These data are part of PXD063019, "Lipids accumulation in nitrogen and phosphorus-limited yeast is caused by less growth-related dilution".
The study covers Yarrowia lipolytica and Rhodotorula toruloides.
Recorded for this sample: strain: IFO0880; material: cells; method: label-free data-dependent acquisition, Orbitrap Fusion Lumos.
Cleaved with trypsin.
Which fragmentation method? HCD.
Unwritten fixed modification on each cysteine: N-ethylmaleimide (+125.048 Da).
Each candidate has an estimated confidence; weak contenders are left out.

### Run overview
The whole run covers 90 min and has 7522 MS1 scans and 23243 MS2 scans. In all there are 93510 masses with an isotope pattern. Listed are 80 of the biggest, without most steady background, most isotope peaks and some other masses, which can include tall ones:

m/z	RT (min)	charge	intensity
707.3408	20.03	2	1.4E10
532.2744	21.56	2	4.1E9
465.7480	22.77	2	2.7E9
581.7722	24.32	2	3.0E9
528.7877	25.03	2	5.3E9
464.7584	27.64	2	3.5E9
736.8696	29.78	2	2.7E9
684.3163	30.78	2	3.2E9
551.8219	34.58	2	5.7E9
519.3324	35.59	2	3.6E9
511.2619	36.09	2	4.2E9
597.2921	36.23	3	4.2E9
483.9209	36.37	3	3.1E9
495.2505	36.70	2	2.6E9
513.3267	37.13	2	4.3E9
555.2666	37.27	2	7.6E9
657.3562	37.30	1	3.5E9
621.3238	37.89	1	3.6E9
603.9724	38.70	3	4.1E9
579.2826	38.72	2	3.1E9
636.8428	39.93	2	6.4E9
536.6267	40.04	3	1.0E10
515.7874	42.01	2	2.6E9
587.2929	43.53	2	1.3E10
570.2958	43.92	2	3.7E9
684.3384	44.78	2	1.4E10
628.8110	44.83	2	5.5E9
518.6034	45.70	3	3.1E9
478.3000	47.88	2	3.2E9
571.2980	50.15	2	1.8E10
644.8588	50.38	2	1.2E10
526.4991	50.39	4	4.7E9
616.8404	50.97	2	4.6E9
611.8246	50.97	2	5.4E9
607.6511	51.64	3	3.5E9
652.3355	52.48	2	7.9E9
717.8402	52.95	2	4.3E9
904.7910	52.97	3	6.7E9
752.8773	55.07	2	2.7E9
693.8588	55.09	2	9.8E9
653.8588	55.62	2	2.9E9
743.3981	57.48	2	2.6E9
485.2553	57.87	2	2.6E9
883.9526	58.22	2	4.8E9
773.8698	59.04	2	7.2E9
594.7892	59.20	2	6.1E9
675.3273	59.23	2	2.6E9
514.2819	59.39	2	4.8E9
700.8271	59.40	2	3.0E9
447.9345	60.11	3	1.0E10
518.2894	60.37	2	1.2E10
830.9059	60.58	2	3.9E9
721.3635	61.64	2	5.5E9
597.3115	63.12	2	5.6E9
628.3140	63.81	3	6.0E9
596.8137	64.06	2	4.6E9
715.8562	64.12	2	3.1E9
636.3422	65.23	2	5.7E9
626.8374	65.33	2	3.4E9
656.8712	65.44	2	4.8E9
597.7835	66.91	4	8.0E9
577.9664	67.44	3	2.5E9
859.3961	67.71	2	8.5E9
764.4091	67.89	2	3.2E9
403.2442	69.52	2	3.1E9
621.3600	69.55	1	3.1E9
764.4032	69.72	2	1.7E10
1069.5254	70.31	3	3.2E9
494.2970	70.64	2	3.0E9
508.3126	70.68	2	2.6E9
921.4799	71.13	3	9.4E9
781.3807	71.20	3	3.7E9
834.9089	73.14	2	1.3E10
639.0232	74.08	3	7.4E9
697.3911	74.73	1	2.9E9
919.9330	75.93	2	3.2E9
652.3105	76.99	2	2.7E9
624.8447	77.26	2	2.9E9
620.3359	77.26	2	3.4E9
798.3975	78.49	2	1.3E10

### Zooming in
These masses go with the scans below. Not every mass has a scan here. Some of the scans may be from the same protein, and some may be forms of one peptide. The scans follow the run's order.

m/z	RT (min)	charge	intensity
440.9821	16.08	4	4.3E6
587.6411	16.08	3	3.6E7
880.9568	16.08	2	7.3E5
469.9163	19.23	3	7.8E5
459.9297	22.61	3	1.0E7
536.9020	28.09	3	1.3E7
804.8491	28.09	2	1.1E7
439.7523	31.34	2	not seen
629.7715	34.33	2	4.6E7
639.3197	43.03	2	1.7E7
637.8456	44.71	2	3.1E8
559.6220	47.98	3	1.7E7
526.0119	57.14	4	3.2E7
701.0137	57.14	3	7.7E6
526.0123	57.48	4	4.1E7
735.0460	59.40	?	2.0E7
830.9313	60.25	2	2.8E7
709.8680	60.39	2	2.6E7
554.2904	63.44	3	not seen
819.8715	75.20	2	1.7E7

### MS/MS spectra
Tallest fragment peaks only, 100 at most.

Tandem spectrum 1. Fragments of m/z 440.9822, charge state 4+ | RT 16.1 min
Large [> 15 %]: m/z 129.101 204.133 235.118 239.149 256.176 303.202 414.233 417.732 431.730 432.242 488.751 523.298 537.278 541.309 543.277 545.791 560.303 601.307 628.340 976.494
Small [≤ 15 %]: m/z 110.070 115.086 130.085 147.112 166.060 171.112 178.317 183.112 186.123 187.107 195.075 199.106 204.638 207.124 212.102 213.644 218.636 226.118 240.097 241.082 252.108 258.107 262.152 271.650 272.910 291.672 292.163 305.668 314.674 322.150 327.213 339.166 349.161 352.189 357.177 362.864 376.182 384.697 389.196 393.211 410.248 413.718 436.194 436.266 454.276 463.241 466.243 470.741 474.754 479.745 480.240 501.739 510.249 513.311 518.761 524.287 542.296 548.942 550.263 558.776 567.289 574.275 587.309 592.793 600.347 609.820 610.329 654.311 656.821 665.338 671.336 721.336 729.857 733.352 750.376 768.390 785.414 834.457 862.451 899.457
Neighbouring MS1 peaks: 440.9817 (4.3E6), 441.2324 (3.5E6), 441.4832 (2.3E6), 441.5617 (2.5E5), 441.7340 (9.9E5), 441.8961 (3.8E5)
ID: VRPTSSPHNPQQEVGK [99%]
Source protein: Prolyl endopeptidase (AAT19DRAFT_14232, A0A2T0AB22)
Peak assignments:
- 147.112: y1
- 204.133: y2
- 303.202: y3
- 432.242: y4
- 560.303: y5
- 785.414: y7
- 393.211: y7²⁺
- 899.457: y8
- 518.761: y9²⁺
- 567.289: y10²⁺
- 256.176: b2
- 454.276: b4
- 541.309: b5
- 628.340: b6
- 314.674: b6²⁺
- 862.451: b8
- 431.730: b8²⁺
- 976.494: b9
- 488.751: b9²⁺
- 537.278: b10²⁺
- 601.307: b11²⁺
- 665.338: b12²⁺
- 729.857: b13²⁺
- 129.101: y1-H2O
- 130.085: y1-NH3
- 186.123: y2-H2O
- 187.107: y2-NH3
- 414.233: y4-H2O
- 542.296: y5-H2O
- 543.277: y5-NH3
- 271.650: y5-H2O²⁺
- 671.336: y6-NH3
- 768.390: y7-NH3
- 384.697: y7-NH3²⁺
- 510.249: y9-NH3²⁺
- 558.776: y10-NH3²⁺
- 239.149: b2-NH3
- 436.266: b4-H2O
- 218.636: b4-H2O²⁺
- 523.298: b5-H2O
- 524.287: b5-NH3
- 262.152: b5-H2O²⁺
- 610.329: b6-H2O
- 305.668: b6-H2O²⁺
- 479.745: b9-H2O²⁺
- 480.240: b9-NH3²⁺
- 592.793: b11-NH3²⁺
- 656.821: b12-NH3²⁺
- 513.311: a5
- 600.347: a6
- 834.457: a8
- 171.112: int(PT-CO)
- 199.106: int(PT)
- 207.124: int(PH-CO)
- 212.102: int(NP)
- 226.118: int(PQ)
- 235.118: int(PH)
- 240.097: int(QE-H2O)
- 252.108: int(HN)
- 258.107: int(QE)
- 322.150: int(SPH)
- 339.166: int(QEV-H2O)
- 349.161: int(PHN)
- 357.177: int(QEV)
- 436.194: int(SPHN)
- 574.275: int(PHNPQ)
- 110.070: immonium H

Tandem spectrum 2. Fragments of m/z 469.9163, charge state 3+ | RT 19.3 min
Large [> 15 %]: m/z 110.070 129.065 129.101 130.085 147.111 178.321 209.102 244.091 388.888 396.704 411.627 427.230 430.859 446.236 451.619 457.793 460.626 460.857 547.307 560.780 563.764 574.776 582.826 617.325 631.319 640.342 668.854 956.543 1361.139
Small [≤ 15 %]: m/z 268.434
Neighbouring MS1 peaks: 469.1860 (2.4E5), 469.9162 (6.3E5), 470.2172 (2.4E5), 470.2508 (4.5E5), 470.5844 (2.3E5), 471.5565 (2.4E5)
ID: AGDAHDGASRPLIK [99%]
Source protein: Histone H1 (AAT19DRAFT_16583, A0A2T0A3S0)
Peak assignments:
- 147.111: y1
- 956.543: y9
- 547.307: y10²⁺
- 582.826: y11²⁺
- 388.888: y11³⁺
- 640.342: y12²⁺
- 427.230: y12³⁺
- 668.854: y13²⁺
- 446.236: y13³⁺
- 129.065: b2
- 244.091: b3
- 574.776: b12²⁺
- 631.319: b13²⁺
- 129.101: y1-H2O
- 130.085: y1-NH3
- 209.102: int(AH)
- 110.070: immonium H

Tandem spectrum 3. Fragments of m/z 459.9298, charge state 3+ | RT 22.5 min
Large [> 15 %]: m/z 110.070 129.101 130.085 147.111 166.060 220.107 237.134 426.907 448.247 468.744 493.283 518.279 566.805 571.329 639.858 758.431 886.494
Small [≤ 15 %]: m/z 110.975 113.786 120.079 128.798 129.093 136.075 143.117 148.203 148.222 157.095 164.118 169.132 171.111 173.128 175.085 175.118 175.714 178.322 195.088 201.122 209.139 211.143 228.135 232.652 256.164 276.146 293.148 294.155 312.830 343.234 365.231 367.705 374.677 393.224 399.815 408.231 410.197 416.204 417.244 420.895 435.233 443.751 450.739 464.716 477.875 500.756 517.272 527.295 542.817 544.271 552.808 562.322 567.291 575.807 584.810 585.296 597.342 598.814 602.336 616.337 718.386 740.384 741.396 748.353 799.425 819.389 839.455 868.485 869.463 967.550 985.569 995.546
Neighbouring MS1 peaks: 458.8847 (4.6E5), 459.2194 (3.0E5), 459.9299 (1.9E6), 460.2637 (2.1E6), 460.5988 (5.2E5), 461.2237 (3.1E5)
ID: VHGVVQGRW[Oxidation]PVK [90%]
Source protein: FGENESH: predicted gene_11.181 protein (FGENESH: predicted gene_11.181, A0A0K3CJI0)
Peak assignments:
- 147.111: y1
- 343.234: y3
- 758.431: y6
- 886.494: y7
- 443.751: y7²⁺
- 493.283: y8²⁺
- 542.817: y9²⁺
- 571.329: y10²⁺
- 639.858: y11²⁺
- 426.907: y11³⁺
- 237.134: b2
- 294.155: b3
- 393.224: b4
- 417.244: b8²⁺
- 518.279: b9²⁺
- 566.805: b10²⁺
- 616.337: b11²⁺
- 129.101: y1-H2O
- 130.085: y1-NH3
- 527.295: y4-H2O
- 869.463: y7-NH3
- 435.233: y7-NH3²⁺
- 276.146: b3-H2O
- 602.336: b6-H2O
- 408.231: b8-H2O²⁺
- 209.139: a2
- 365.231: a4
- 157.095: int(GV)
- 195.088: int(HG)
- 228.135: int(VQ)
- 256.164: int(GVV)
- 416.204: int(GRW[Oxidation])
- 110.070: immonium H

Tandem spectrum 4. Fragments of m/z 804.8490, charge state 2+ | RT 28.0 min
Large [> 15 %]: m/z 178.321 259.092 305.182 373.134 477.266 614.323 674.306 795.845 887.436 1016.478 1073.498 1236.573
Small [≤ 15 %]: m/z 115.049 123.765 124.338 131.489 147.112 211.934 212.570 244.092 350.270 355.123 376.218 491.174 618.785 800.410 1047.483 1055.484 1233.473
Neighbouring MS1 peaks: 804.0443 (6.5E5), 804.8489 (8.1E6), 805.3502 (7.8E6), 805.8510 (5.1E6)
ID: GGEEYGESWHTAGTK [99%]
Source protein: Prolyl endopeptidase (AAT19DRAFT_14232, A0A2T0AB22)
Peak assignments:
- 147.112: y1
- 305.182: y3
- 376.218: y4
- 477.266: y5
- 614.323: y6
- 800.410: y7
- 887.436: y8
- 1016.478: y9
- 1073.498: y10
- 1236.573: y11
- 618.785: y11²⁺
- 115.049: b2
- 244.092: b3
- 373.134: b4
- 1233.473: b11
- 1055.484: y10-H2O
- 674.306: y12-H2O²⁺
- 355.123: b4-H2O
- 795.845: precursor-H2O²⁺
- 259.092: int(EE)

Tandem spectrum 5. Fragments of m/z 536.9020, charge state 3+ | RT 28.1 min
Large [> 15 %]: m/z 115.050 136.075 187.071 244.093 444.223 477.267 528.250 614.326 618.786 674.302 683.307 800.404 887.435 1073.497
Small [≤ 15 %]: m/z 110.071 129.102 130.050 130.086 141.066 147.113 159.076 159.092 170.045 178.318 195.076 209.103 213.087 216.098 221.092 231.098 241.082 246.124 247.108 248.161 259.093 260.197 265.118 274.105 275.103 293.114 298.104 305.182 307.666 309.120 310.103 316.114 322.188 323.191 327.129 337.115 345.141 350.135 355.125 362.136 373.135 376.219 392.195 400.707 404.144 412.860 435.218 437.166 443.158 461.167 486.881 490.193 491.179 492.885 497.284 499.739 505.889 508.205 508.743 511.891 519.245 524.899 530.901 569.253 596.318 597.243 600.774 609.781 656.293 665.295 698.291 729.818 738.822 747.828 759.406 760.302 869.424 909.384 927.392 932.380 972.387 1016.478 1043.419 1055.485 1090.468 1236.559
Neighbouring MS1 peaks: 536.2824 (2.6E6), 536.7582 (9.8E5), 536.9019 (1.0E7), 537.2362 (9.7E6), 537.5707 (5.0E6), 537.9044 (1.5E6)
Same neutral mass as scan 4, at another charge and at about the same time. Recurring here: scan 4's y5, y6, y7, y8, y9, y10, y11 and y11²⁺.
ID: GGEEYGESWHTAGTK [99%]
Source protein: Prolyl endopeptidase (AAT19DRAFT_14232, A0A2T0AB22)
Peak assignments:
- 147.113: y1
- 248.161: y2
- 305.182: y3
- 376.219: y4
- 477.267: y5
- 614.326: y6
- 307.666: y6²⁺
- 800.404: y7
- 400.707: y7²⁺
- 887.435: y8
- 444.223: y8²⁺
- 1016.478: y9
- 508.743: y9²⁺
- 1073.497: y10
- 1236.559: y11
- 618.786: y11²⁺
- 683.307: y12²⁺
- 747.828: y13²⁺
- 115.050: b2
- 244.093: b3
- 373.135: b4
- 129.102: y1-H2O
- 130.086: y1-NH3
- 596.318: y6-H2O
- 392.195: y7-NH3²⁺
- 869.424: y8-H2O
- 435.218: y8-H2O²⁺
- 499.739: y9-H2O²⁺
- 1055.485: y10-H2O
- 528.250: y10-H2O²⁺
- 609.781: y11-H2O²⁺
- 674.302: y12-H2O²⁺
- 738.822: y13-H2O²⁺
- 355.125: b4-H2O
- 216.098: a3
- 345.141: a4
- 530.901: precursor-H2O³⁺
- 141.066: int(GT-H2O)
- 159.076: int(GT)
- 187.071: int(GE)
- 221.092: int(YG)
- 231.098: int(EE-CO)
- 241.082: int(EE-H2O)
- 259.093: int(EE)
- 265.118: int(EY-CO)
- 274.105: int(GES)
- 275.103: int(EY-H2O)
- 293.114: int(EY)
- 298.104: int(GEE-H2O)
- 316.114: int(GEE)
- 350.135: int(EYG)
- 437.166: int(YGES)
- 110.071: immonium H
- 136.075: immonium Y
- 159.092: immonium W

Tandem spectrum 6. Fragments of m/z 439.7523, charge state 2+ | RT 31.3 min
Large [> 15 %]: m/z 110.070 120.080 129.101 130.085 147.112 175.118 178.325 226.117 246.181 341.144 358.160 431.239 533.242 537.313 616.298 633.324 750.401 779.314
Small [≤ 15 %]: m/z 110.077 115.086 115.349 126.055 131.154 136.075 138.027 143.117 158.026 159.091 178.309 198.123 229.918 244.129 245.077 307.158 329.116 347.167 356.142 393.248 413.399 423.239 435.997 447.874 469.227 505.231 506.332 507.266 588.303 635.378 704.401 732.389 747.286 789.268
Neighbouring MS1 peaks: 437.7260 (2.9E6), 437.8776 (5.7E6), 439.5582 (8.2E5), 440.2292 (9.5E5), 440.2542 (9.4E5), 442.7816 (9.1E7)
ID: KDELFVK [99%]
Source protein: FGENESH: predicted gene_11.181 protein (FGENESH: predicted gene_11.181, A0A0K3CJI0)
Peak assignments:
- 147.112: y1
- 246.181: y2
- 393.248: y3
- 506.332: y4
- 635.378: y5
- 750.401: y6
- 244.129: b2
- 633.324: b5
- 732.389: b6
- 129.101: y1-H2O
- 130.085: y1-NH3
- 226.117: b2-H2O
- 356.142: b3-NH3
- 469.227: b4-NH3
- 616.298: b5-NH3
- 431.239: precursor-NH3²⁺
- 245.077: int(DE)
- 358.160: int(DEL)
- 505.231: int(DELF)
- 120.080: immonium F

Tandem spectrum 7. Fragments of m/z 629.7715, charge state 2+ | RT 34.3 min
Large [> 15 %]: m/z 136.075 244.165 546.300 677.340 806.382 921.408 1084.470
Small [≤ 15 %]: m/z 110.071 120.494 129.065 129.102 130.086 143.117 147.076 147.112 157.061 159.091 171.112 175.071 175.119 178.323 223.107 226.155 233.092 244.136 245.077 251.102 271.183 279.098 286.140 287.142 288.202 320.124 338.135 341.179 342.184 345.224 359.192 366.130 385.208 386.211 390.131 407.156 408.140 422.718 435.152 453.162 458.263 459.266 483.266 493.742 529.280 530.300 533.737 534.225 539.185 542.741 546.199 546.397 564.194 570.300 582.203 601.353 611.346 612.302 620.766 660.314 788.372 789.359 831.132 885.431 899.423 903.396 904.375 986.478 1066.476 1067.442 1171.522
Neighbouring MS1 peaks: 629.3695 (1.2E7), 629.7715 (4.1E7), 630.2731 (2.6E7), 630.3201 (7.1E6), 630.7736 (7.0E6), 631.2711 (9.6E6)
ID: SSYDEMSNGIR [99%]
Source protein: BY PROTMAP: gi|472582914|gb|EMS20576.1| protein of ketopantoate reductase family [Rhodosporidium toruloides NP11] gi|647396756|emb|CDR39256.1| RHTO0S04e03290g1_1 [Rhodosporidium toruloides] (FGENESH: predicted gene_9.222, A0A0K3CKP1)
Peak assignments:
- 175.119: y1
- 288.202: y2
- 345.224: y3
- 459.266: y4
- 546.300: y5
- 677.340: y6
- 806.382: y7
- 921.408: y8
- 1084.470: y9
- 542.741: y9²⁺
- 175.071: b2
- 338.135: b3
- 453.162: b4
- 582.203: b5
- 660.314: y6-NH3
- 788.372: y7-H2O
- 789.359: y7-NH3
- 903.396: y8-H2O
- 904.375: y8-NH3
- 1067.442: y9-NH3
- 533.737: y9-H2O²⁺
- 534.225: y9-NH3²⁺
- 157.061: b2-H2O
- 320.124: b3-H2O
- 435.152: b4-H2O
- 564.194: b5-H2O
- 147.076: a2
- 620.766: precursor-H2O²⁺
- 143.117: int(GI-CO)
- 171.112: int(GI)
- 223.107: int(SY-CO)
- 233.092: int(SY-H2O)
- 245.077: int(DE)
- 251.102: int(SY)
- 279.098: int(YD)
- 366.130: int(SYD)
- 390.131: int(YDE-H2O)
- 408.140: int(YDE)
- 136.075: immonium Y

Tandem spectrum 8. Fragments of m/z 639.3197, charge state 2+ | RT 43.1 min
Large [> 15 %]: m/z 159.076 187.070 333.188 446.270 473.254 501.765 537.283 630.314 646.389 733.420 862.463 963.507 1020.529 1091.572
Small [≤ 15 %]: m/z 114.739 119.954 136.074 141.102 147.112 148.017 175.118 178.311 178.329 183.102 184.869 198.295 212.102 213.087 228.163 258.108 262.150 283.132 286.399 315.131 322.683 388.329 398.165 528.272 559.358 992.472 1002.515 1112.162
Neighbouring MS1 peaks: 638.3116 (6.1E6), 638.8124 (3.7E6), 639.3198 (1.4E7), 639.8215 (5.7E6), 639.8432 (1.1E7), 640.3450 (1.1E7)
ID: DAAGTESSLLASR [99%]
Source protein: Proteophosphoglycan 5 (AAT19DRAFT_9957, A0A2T0A1G0)
Peak assignments:
- 175.118: y1
- 262.150: y2
- 333.188: y3
- 446.270: y4
- 559.358: y5
- 646.389: y6
- 733.420: y7
- 862.463: y8
- 963.507: y9
- 1020.529: y10
- 1091.572: y11
- 187.070: b2
- 258.108: b3
- 315.131: b4
- 473.254: y9-H2O²⁺
- 1002.515: y10-H2O
- 501.765: y10-H2O²⁺
- 537.283: y11-H2O²⁺
- 398.165: b5-H2O
- 159.076: a2
- 630.314: precursor-H2O²⁺

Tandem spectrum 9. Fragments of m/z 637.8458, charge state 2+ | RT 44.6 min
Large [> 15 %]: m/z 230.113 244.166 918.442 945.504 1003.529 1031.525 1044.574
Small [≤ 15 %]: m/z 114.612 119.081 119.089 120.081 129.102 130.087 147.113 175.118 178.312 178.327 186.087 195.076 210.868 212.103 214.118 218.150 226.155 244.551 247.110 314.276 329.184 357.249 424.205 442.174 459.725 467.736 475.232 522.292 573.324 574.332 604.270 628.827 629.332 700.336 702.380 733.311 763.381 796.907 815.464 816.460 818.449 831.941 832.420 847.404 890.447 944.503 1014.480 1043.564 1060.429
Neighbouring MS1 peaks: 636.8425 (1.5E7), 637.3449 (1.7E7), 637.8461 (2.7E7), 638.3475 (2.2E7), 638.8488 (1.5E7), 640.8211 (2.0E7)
ID: RGNESGVFALPK [85%]
Source protein: Histone H1 (AAT19DRAFT_16583, A0A2T0A3S0)
Peak assignments:
- 147.113: y1
- 244.166: y2
- 357.249: y3
- 700.336: b7
- 847.404: b8
- 424.205: b8²⁺
- 918.442: b9
- 459.725: b9²⁺
- 1031.525: b10
- 129.102: y1-H2O
- 130.087: y1-NH3
- 226.155: y2-H2O
- 890.447: a9
- 1003.529: a10
- 629.332: precursor-NH3²⁺
- 120.081: immonium F
Likely interfering peptide: TQVELENQIAK, 2+, precursor 636.84. Ions: y2 218.150, b2 230.113, b3 329.184, y6 702.380, y7 815.464, y8 944.503, y9 1043.564

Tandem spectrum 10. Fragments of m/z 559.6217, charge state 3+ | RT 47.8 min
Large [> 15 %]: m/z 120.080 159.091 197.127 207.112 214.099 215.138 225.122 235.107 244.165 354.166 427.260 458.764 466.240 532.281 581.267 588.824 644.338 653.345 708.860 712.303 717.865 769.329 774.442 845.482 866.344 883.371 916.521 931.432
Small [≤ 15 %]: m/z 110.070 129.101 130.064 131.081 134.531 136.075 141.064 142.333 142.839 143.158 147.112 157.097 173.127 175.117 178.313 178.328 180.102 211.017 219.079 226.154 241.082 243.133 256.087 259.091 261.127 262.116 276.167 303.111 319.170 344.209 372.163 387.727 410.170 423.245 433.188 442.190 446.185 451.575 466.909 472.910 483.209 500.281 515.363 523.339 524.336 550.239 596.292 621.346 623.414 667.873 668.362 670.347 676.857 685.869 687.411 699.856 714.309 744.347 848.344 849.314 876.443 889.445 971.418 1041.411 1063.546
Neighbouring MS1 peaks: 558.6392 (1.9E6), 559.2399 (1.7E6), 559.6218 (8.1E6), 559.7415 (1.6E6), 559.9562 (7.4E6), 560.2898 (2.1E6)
ID: ELEEIM[Oxidation]AASGDVIRK [99%]
Source protein: Isoleucine--tRNA ligase, cytoplasmic (AAT19DRAFT_13446, A0A2T0AEL0)
Peak assignments:
- 147.112: y1
- 515.363: y4
- 687.411: y6
- 344.209: y6²⁺
- 774.442: y7
- 387.727: y7²⁺
- 845.482: y8
- 423.245: y8²⁺
- 916.521: y9
- 458.764: y9²⁺
- 1063.546: y10
- 532.281: y10²⁺
- 588.824: y11²⁺
- 653.345: y12²⁺
- 717.865: y13²⁺
- 243.133: b2
- 129.101: y1-H2O
- 500.281: y10-CH4SO²⁺
- 621.346: y12-CH4SO²⁺
- 644.338: y12-H2O²⁺
- 685.869: y13-CH4SO²⁺
- 708.860: y13-H2O²⁺
- 225.122: b2-H2O
- 354.166: b3-H2O
- 483.209: b4-H2O
- 596.292: b5-H2O
- 215.138: a2

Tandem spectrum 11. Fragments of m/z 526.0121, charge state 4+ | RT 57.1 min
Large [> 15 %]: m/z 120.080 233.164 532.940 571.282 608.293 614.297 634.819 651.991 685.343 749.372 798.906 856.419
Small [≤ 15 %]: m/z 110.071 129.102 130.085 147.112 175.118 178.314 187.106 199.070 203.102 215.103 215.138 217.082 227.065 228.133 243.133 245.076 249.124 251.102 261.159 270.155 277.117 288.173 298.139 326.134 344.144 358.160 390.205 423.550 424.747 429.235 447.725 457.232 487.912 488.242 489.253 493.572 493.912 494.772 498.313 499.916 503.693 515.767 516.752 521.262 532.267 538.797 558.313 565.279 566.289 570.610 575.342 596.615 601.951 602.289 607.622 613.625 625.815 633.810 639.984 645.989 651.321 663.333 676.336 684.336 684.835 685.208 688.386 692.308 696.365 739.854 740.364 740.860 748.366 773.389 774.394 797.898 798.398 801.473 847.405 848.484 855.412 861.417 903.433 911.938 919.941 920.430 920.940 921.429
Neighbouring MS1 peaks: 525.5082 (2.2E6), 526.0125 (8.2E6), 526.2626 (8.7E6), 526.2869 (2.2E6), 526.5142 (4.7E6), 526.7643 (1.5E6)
ID: FLEDVQTHTQCVPFRR [99%]
Source protein: FGENESH: predicted gene_11.181 protein (FGENESH: predicted gene_11.181, A0A0K3CJI0)
Peak assignments:
- 175.118: y1
- 575.342: y4
- 288.173: y4²⁺
- 515.767: y7²⁺
- 566.289: y8²⁺
- 634.819: y9²⁺
- 423.550: y9³⁺
- 685.343: y10²⁺
- 457.232: y10³⁺
- 749.372: y11²⁺
- 499.916: y11³⁺
- 798.906: y12²⁺
- 532.940: y12³⁺
- 856.419: y13²⁺
- 571.282: y13³⁺
- 920.940: y14²⁺
- 614.297: y14³⁺
- 651.991: y15³⁺
- 261.159: b2
- 390.205: b3
- 558.313: y4-NH3
- 625.815: y9-H2O²⁺
- 676.336: y10-H2O²⁺
- 740.364: y11-H2O²⁺
- 740.860: y11-NH3²⁺
- 911.938: y14-H2O²⁺
- 233.164: a2
- 187.106: int(DV-CO)
- 215.103: int(DV)
- 215.138: int(LE-CO)
- 217.082: int(ED-CO)
- 227.065: int(ED-H2O)
- 228.133: int(VQ)
- 243.133: int(LE)
- 245.076: int(ED)
- 326.134: int(EDV-H2O)
- 344.144: int(EDV)
- 358.160: int(LED)
- 110.071: immonium H
- 120.080: immonium F

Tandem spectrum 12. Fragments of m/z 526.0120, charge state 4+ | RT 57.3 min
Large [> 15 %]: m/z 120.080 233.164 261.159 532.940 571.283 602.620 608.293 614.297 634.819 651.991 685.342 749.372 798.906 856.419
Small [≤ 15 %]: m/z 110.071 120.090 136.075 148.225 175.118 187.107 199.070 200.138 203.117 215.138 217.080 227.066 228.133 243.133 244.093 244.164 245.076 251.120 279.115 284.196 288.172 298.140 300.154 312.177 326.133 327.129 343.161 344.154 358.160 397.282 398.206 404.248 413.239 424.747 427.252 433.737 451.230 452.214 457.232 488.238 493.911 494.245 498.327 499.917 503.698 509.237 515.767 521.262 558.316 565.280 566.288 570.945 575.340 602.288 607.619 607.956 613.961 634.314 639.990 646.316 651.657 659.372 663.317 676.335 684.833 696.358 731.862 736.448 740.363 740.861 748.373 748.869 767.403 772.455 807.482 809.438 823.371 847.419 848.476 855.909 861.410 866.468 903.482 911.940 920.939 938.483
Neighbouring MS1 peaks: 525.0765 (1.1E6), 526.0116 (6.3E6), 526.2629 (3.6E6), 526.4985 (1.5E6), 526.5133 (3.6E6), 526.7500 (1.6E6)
Same precursor as scan 11 and at about the same time. Recurring here: scan 11's y11³⁺, y12²⁺, y12³⁺, y13²⁺, y13³⁺, y14²⁺, y14³⁺ and y15³⁺.
ID: FLEDVQTHTQCVPFRR [99%]
Source protein: FGENESH: predicted gene_11.181 protein (FGENESH: predicted gene_11.181, A0A0K3CJI0)
Peak assignments:
- 175.118: y1
- 575.340: y4
- 288.172: y4²⁺
- 515.767: y7²⁺
- 566.288: y8²⁺
- 634.819: y9²⁺
- 685.342: y10²⁺
- 457.232: y10³⁺
- 749.372: y11²⁺
- 499.917: y11³⁺
- 798.906: y12²⁺
- 532.940: y12³⁺
- 856.419: y13²⁺
- 571.283: y13³⁺
- 920.939: y14²⁺
- 614.297: y14³⁺
- 651.991: y15³⁺
- 261.159: b2
- 558.316: y4-NH3
- 676.335: y10-H2O²⁺
- 740.363: y11-H2O²⁺
- 740.861: y11-NH3²⁺
- 847.419: y13-H2O²⁺
- 911.940: y14-H2O²⁺
- 233.164: a2
- 200.138: int(VQ-CO)
- 215.138: int(LE-CO)
- 217.080: int(ED-CO)
- 227.066: int(ED-H2O)
- 228.133: int(VQ)
- 243.133: int(LE)
- 245.076: int(ED)
- 343.161: int(DVQ)
- 358.160: int(LED)
- 110.071: immonium H
- 120.080: immonium F

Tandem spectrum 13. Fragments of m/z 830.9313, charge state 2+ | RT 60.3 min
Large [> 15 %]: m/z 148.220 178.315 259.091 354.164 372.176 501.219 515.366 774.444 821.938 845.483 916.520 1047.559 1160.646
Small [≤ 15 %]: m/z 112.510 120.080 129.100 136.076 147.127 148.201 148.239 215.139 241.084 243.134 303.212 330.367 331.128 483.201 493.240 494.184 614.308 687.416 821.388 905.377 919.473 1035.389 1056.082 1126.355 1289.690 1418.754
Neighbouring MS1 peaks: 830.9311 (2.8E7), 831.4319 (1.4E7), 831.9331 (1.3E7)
Compared with scan 10, this peptide measures about 16.00 Da lighter. Recurring here: scan 10's b2, y4, y6, y7, y8 and y9. Shifted by that mass: scan 10's y10 to 1047.559.
ID: ELEEIMAASGDVIRK [99%]
Source protein: Isoleucine--tRNA ligase, cytoplasmic (AAT19DRAFT_13446, A0A2T0AEL0)
Peak assignments:
- 303.212: y2
- 515.366: y4
- 687.416: y6
- 774.444: y7
- 845.483: y8
- 916.520: y9
- 1047.559: y10
- 1160.646: y11
- 1289.690: y12
- 243.134: b2
- 372.176: b3
- 501.219: b4
- 614.308: b5
- 354.164: b3-H2O
- 215.139: a2
- 241.084: int(EE-H2O)
- 259.091: int(EE)

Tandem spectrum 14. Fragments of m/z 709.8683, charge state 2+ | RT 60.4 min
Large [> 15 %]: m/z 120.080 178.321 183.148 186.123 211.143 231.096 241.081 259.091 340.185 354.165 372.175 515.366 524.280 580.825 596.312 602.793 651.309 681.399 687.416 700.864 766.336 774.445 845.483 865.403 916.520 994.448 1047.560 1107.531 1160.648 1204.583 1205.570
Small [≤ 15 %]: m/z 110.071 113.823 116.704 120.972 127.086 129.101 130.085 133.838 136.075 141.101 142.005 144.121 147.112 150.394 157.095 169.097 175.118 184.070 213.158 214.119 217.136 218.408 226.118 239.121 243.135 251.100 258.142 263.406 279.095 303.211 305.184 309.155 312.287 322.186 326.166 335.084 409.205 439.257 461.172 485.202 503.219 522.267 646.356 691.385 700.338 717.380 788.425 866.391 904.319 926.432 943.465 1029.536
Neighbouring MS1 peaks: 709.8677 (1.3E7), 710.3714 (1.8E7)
Compared with scan 13, the neutral mass is about 242.13 Da lighter. Recurring here: that scan's y2, y4, y6, y7, y8, y9, y10 and y11. Shifted by that mass: scan 13's b4 to 259.091 (b2 here), b5 to 372.175 (b3 here).
ID: EEIMAASGDVIRK [99%]
Source protein: Isoleucine--tRNA ligase, cytoplasmic (AAT19DRAFT_13446, A0A2T0AEL0)
Peak assignments:
- 147.112: y1
- 303.211: y2
- 515.366: y4
- 687.416: y6
- 774.445: y7
- 845.483: y8
- 916.520: y9
- 1047.560: y10
- 524.280: y10²⁺
- 1160.648: y11
- 580.825: y11²⁺
- 259.091: b2
- 372.175: b3
- 503.219: b4
- 129.101: y1-H2O
- 130.085: y1-NH3
- 241.081: b2-H2O
- 354.165: b3-H2O
- 485.202: b4-H2O
- 231.096: a2
- 700.864: precursor-H2O²⁺
- 213.158: int(VI)
- 243.135: int(EI)

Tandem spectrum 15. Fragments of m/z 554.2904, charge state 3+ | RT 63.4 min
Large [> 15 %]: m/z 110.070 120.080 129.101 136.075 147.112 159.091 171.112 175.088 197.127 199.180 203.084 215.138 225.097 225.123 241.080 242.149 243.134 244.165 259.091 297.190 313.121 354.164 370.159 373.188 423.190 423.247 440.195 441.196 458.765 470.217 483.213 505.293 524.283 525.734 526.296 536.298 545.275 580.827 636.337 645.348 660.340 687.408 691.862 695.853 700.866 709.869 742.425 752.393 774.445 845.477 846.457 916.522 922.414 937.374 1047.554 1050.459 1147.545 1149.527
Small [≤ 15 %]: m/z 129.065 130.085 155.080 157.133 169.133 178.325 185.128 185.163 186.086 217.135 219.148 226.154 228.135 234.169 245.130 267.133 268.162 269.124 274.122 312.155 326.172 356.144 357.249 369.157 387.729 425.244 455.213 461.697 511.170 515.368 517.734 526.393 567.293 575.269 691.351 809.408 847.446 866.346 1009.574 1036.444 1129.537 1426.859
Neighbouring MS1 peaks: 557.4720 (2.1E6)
The same neutral mass as scan 13, at another charge, but 3 min later. Shared peaks include scan 13's b2, y4, y6, y7, y8, y9 and y10.
ID: ELEEIMAASGDVIRK [99%]
Source protein: Isoleucine--tRNA ligase, cytoplasmic (AAT19DRAFT_13446, A0A2T0AEL0)
Peak assignments:
- 147.112: y1
- 515.368: y4
- 687.408: y6
- 774.445: y7
- 387.729: y7²⁺
- 845.477: y8
- 423.247: y8²⁺
- 916.522: y9
- 458.765: y9²⁺
- 1047.554: y10
- 524.283: y10²⁺
- 580.827: y11²⁺
- 645.348: y12²⁺
- 709.869: y13²⁺
- 243.134: b2
- 129.101: y1-H2O
- 130.085: y1-NH3
- 636.337: y12-H2O²⁺
- 700.866: y13-H2O²⁺
- 225.123: b2-H2O
- 354.164: b3-H2O
- 483.213: b4-H2O
- 215.138: a2
- 274.122: int(MAA)

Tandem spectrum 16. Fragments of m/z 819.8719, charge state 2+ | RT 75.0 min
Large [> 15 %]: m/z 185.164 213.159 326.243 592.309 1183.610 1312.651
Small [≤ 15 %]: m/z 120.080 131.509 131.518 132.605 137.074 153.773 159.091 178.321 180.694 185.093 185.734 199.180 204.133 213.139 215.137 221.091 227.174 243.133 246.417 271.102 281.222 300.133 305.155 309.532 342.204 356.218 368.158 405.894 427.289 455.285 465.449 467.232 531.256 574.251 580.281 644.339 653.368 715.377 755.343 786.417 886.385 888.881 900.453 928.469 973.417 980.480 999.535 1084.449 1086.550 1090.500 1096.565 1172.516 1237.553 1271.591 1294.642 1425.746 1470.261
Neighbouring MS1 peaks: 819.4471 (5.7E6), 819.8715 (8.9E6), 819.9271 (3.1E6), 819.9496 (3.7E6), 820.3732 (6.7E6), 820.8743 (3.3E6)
ID: YGFVAQSMGLQWHD [90%]
Source protein: Prolyl endopeptidase (AAT19DRAFT_14232, A0A2T0AB22)
Peak assignments:
- 271.102: y2
- 755.343: y6
- 886.385: y7
- 973.417: y8
- 1172.516: y10
- 1271.591: y11
- 221.091: b2
- 368.158: b3
- 467.232: b4
- 1084.449: y9-NH3
- 120.080: immonium F
- 159.091: immonium W

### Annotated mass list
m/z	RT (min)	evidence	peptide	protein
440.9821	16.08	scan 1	VRPTSSPHNPQQEVGK	Prolyl endopeptidase (A0A2T0AB22)
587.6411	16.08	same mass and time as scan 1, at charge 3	VRPTSSPHNPQQEVGK	Prolyl endopeptidase (A0A2T0AB22)
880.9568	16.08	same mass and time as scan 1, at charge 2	VRPTSSPHNPQQEVGK	Prolyl endopeptidase (A0A2T0AB22)
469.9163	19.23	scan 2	AGDAHDGASRPLIK	Histone H1 (A0A2T0A3S0)
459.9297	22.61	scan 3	VHGVVQGRW[Oxidation]PVK	FGENESH: predicted gene_11.181 protein (A0A0K3CJI0)
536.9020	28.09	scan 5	GGEEYGESWHTAGTK	Prolyl endopeptidase (A0A2T0AB22)
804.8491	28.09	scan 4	GGEEYGESWHTAGTK	Prolyl endopeptidase (A0A2T0AB22)
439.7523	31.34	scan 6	KDELFVK	FGENESH: predicted gene_11.181 protein (A0A0K3CJI0)
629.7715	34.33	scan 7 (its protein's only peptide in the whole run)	SSYDEMSNGIR	BY PROTMAP: gi|472582914|gb|EMS20576.1| protein of ketopantoate reductase family [Rhodosporidium toruloides NP11] gi|647396756|emb|CDR39256.1| RHTO0S04e03290g1_1 [Rhodosporidium toruloides] (A0A0K3CKP1) (rests on one peptide)
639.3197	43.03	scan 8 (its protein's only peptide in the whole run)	DAAGTESSLLASR	Proteophosphoglycan 5 (A0A2T0A1G0) (rests on one peptide)
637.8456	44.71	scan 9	RGNESGVFALPK	Histone H1 (A0A2T0A3S0)
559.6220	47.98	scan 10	ELEEIM[Oxidation]AASGDVIRK	Isoleucine--tRNA ligase, cytoplasmic (A0A2T0AEL0)
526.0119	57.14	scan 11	FLEDVQTHTQCVPFRR	FGENESH: predicted gene_11.181 protein (A0A0K3CJI0)
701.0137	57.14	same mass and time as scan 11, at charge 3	FLEDVQTHTQCVPFRR	FGENESH: predicted gene_11.181 protein (A0A0K3CJI0)
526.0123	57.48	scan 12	FLEDVQTHTQCVPFRR	FGENESH: predicted gene_11.181 protein (A0A0K3CJI0)
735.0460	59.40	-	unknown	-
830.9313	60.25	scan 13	ELEEIMAASGDVIRK	Isoleucine--tRNA ligase, cytoplasmic (A0A2T0AEL0)
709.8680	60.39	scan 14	EEIMAASGDVIRK	Isoleucine--tRNA ligase, cytoplasmic (A0A2T0AEL0)
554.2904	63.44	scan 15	ELEEIMAASGDVIRK	Isoleucine--tRNA ligase, cytoplasmic (A0A2T0AEL0)
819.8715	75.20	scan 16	YGFVAQSMGLQWHD	Prolyl endopeptidase (A0A2T0AB22)

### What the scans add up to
- Scans 1, 4, 5 and 16: 3 peptides of Prolyl endopeptidase (AAT19DRAFT_14232, A0A2T0AB22). These scans cover residues 222-237, 598-612 and 783-796 of its 796 residues.
- Scans 2 and 9: 2 peptides of Histone H1 (AAT19DRAFT_16583, A0A2T0A3S0). These scans cover residues 52-65 and 112-123 of its 230 residues.
- Scans 3, 6, 11 and 12: 3 peptides of FGENESH: predicted gene_11.181 protein (FGENESH: predicted gene_11.181, A0A0K3CJI0). These scans cover residues 80-95, 108-119 and 142-148 of its 217 residues.
- Scans 10, 13, 14 and 15: 2 peptides of Isoleucine--tRNA ligase, cytoplasmic (AAT19DRAFT_13446, A0A2T0AEL0). These scans cover residues 1065-1079 of its 1117 residues.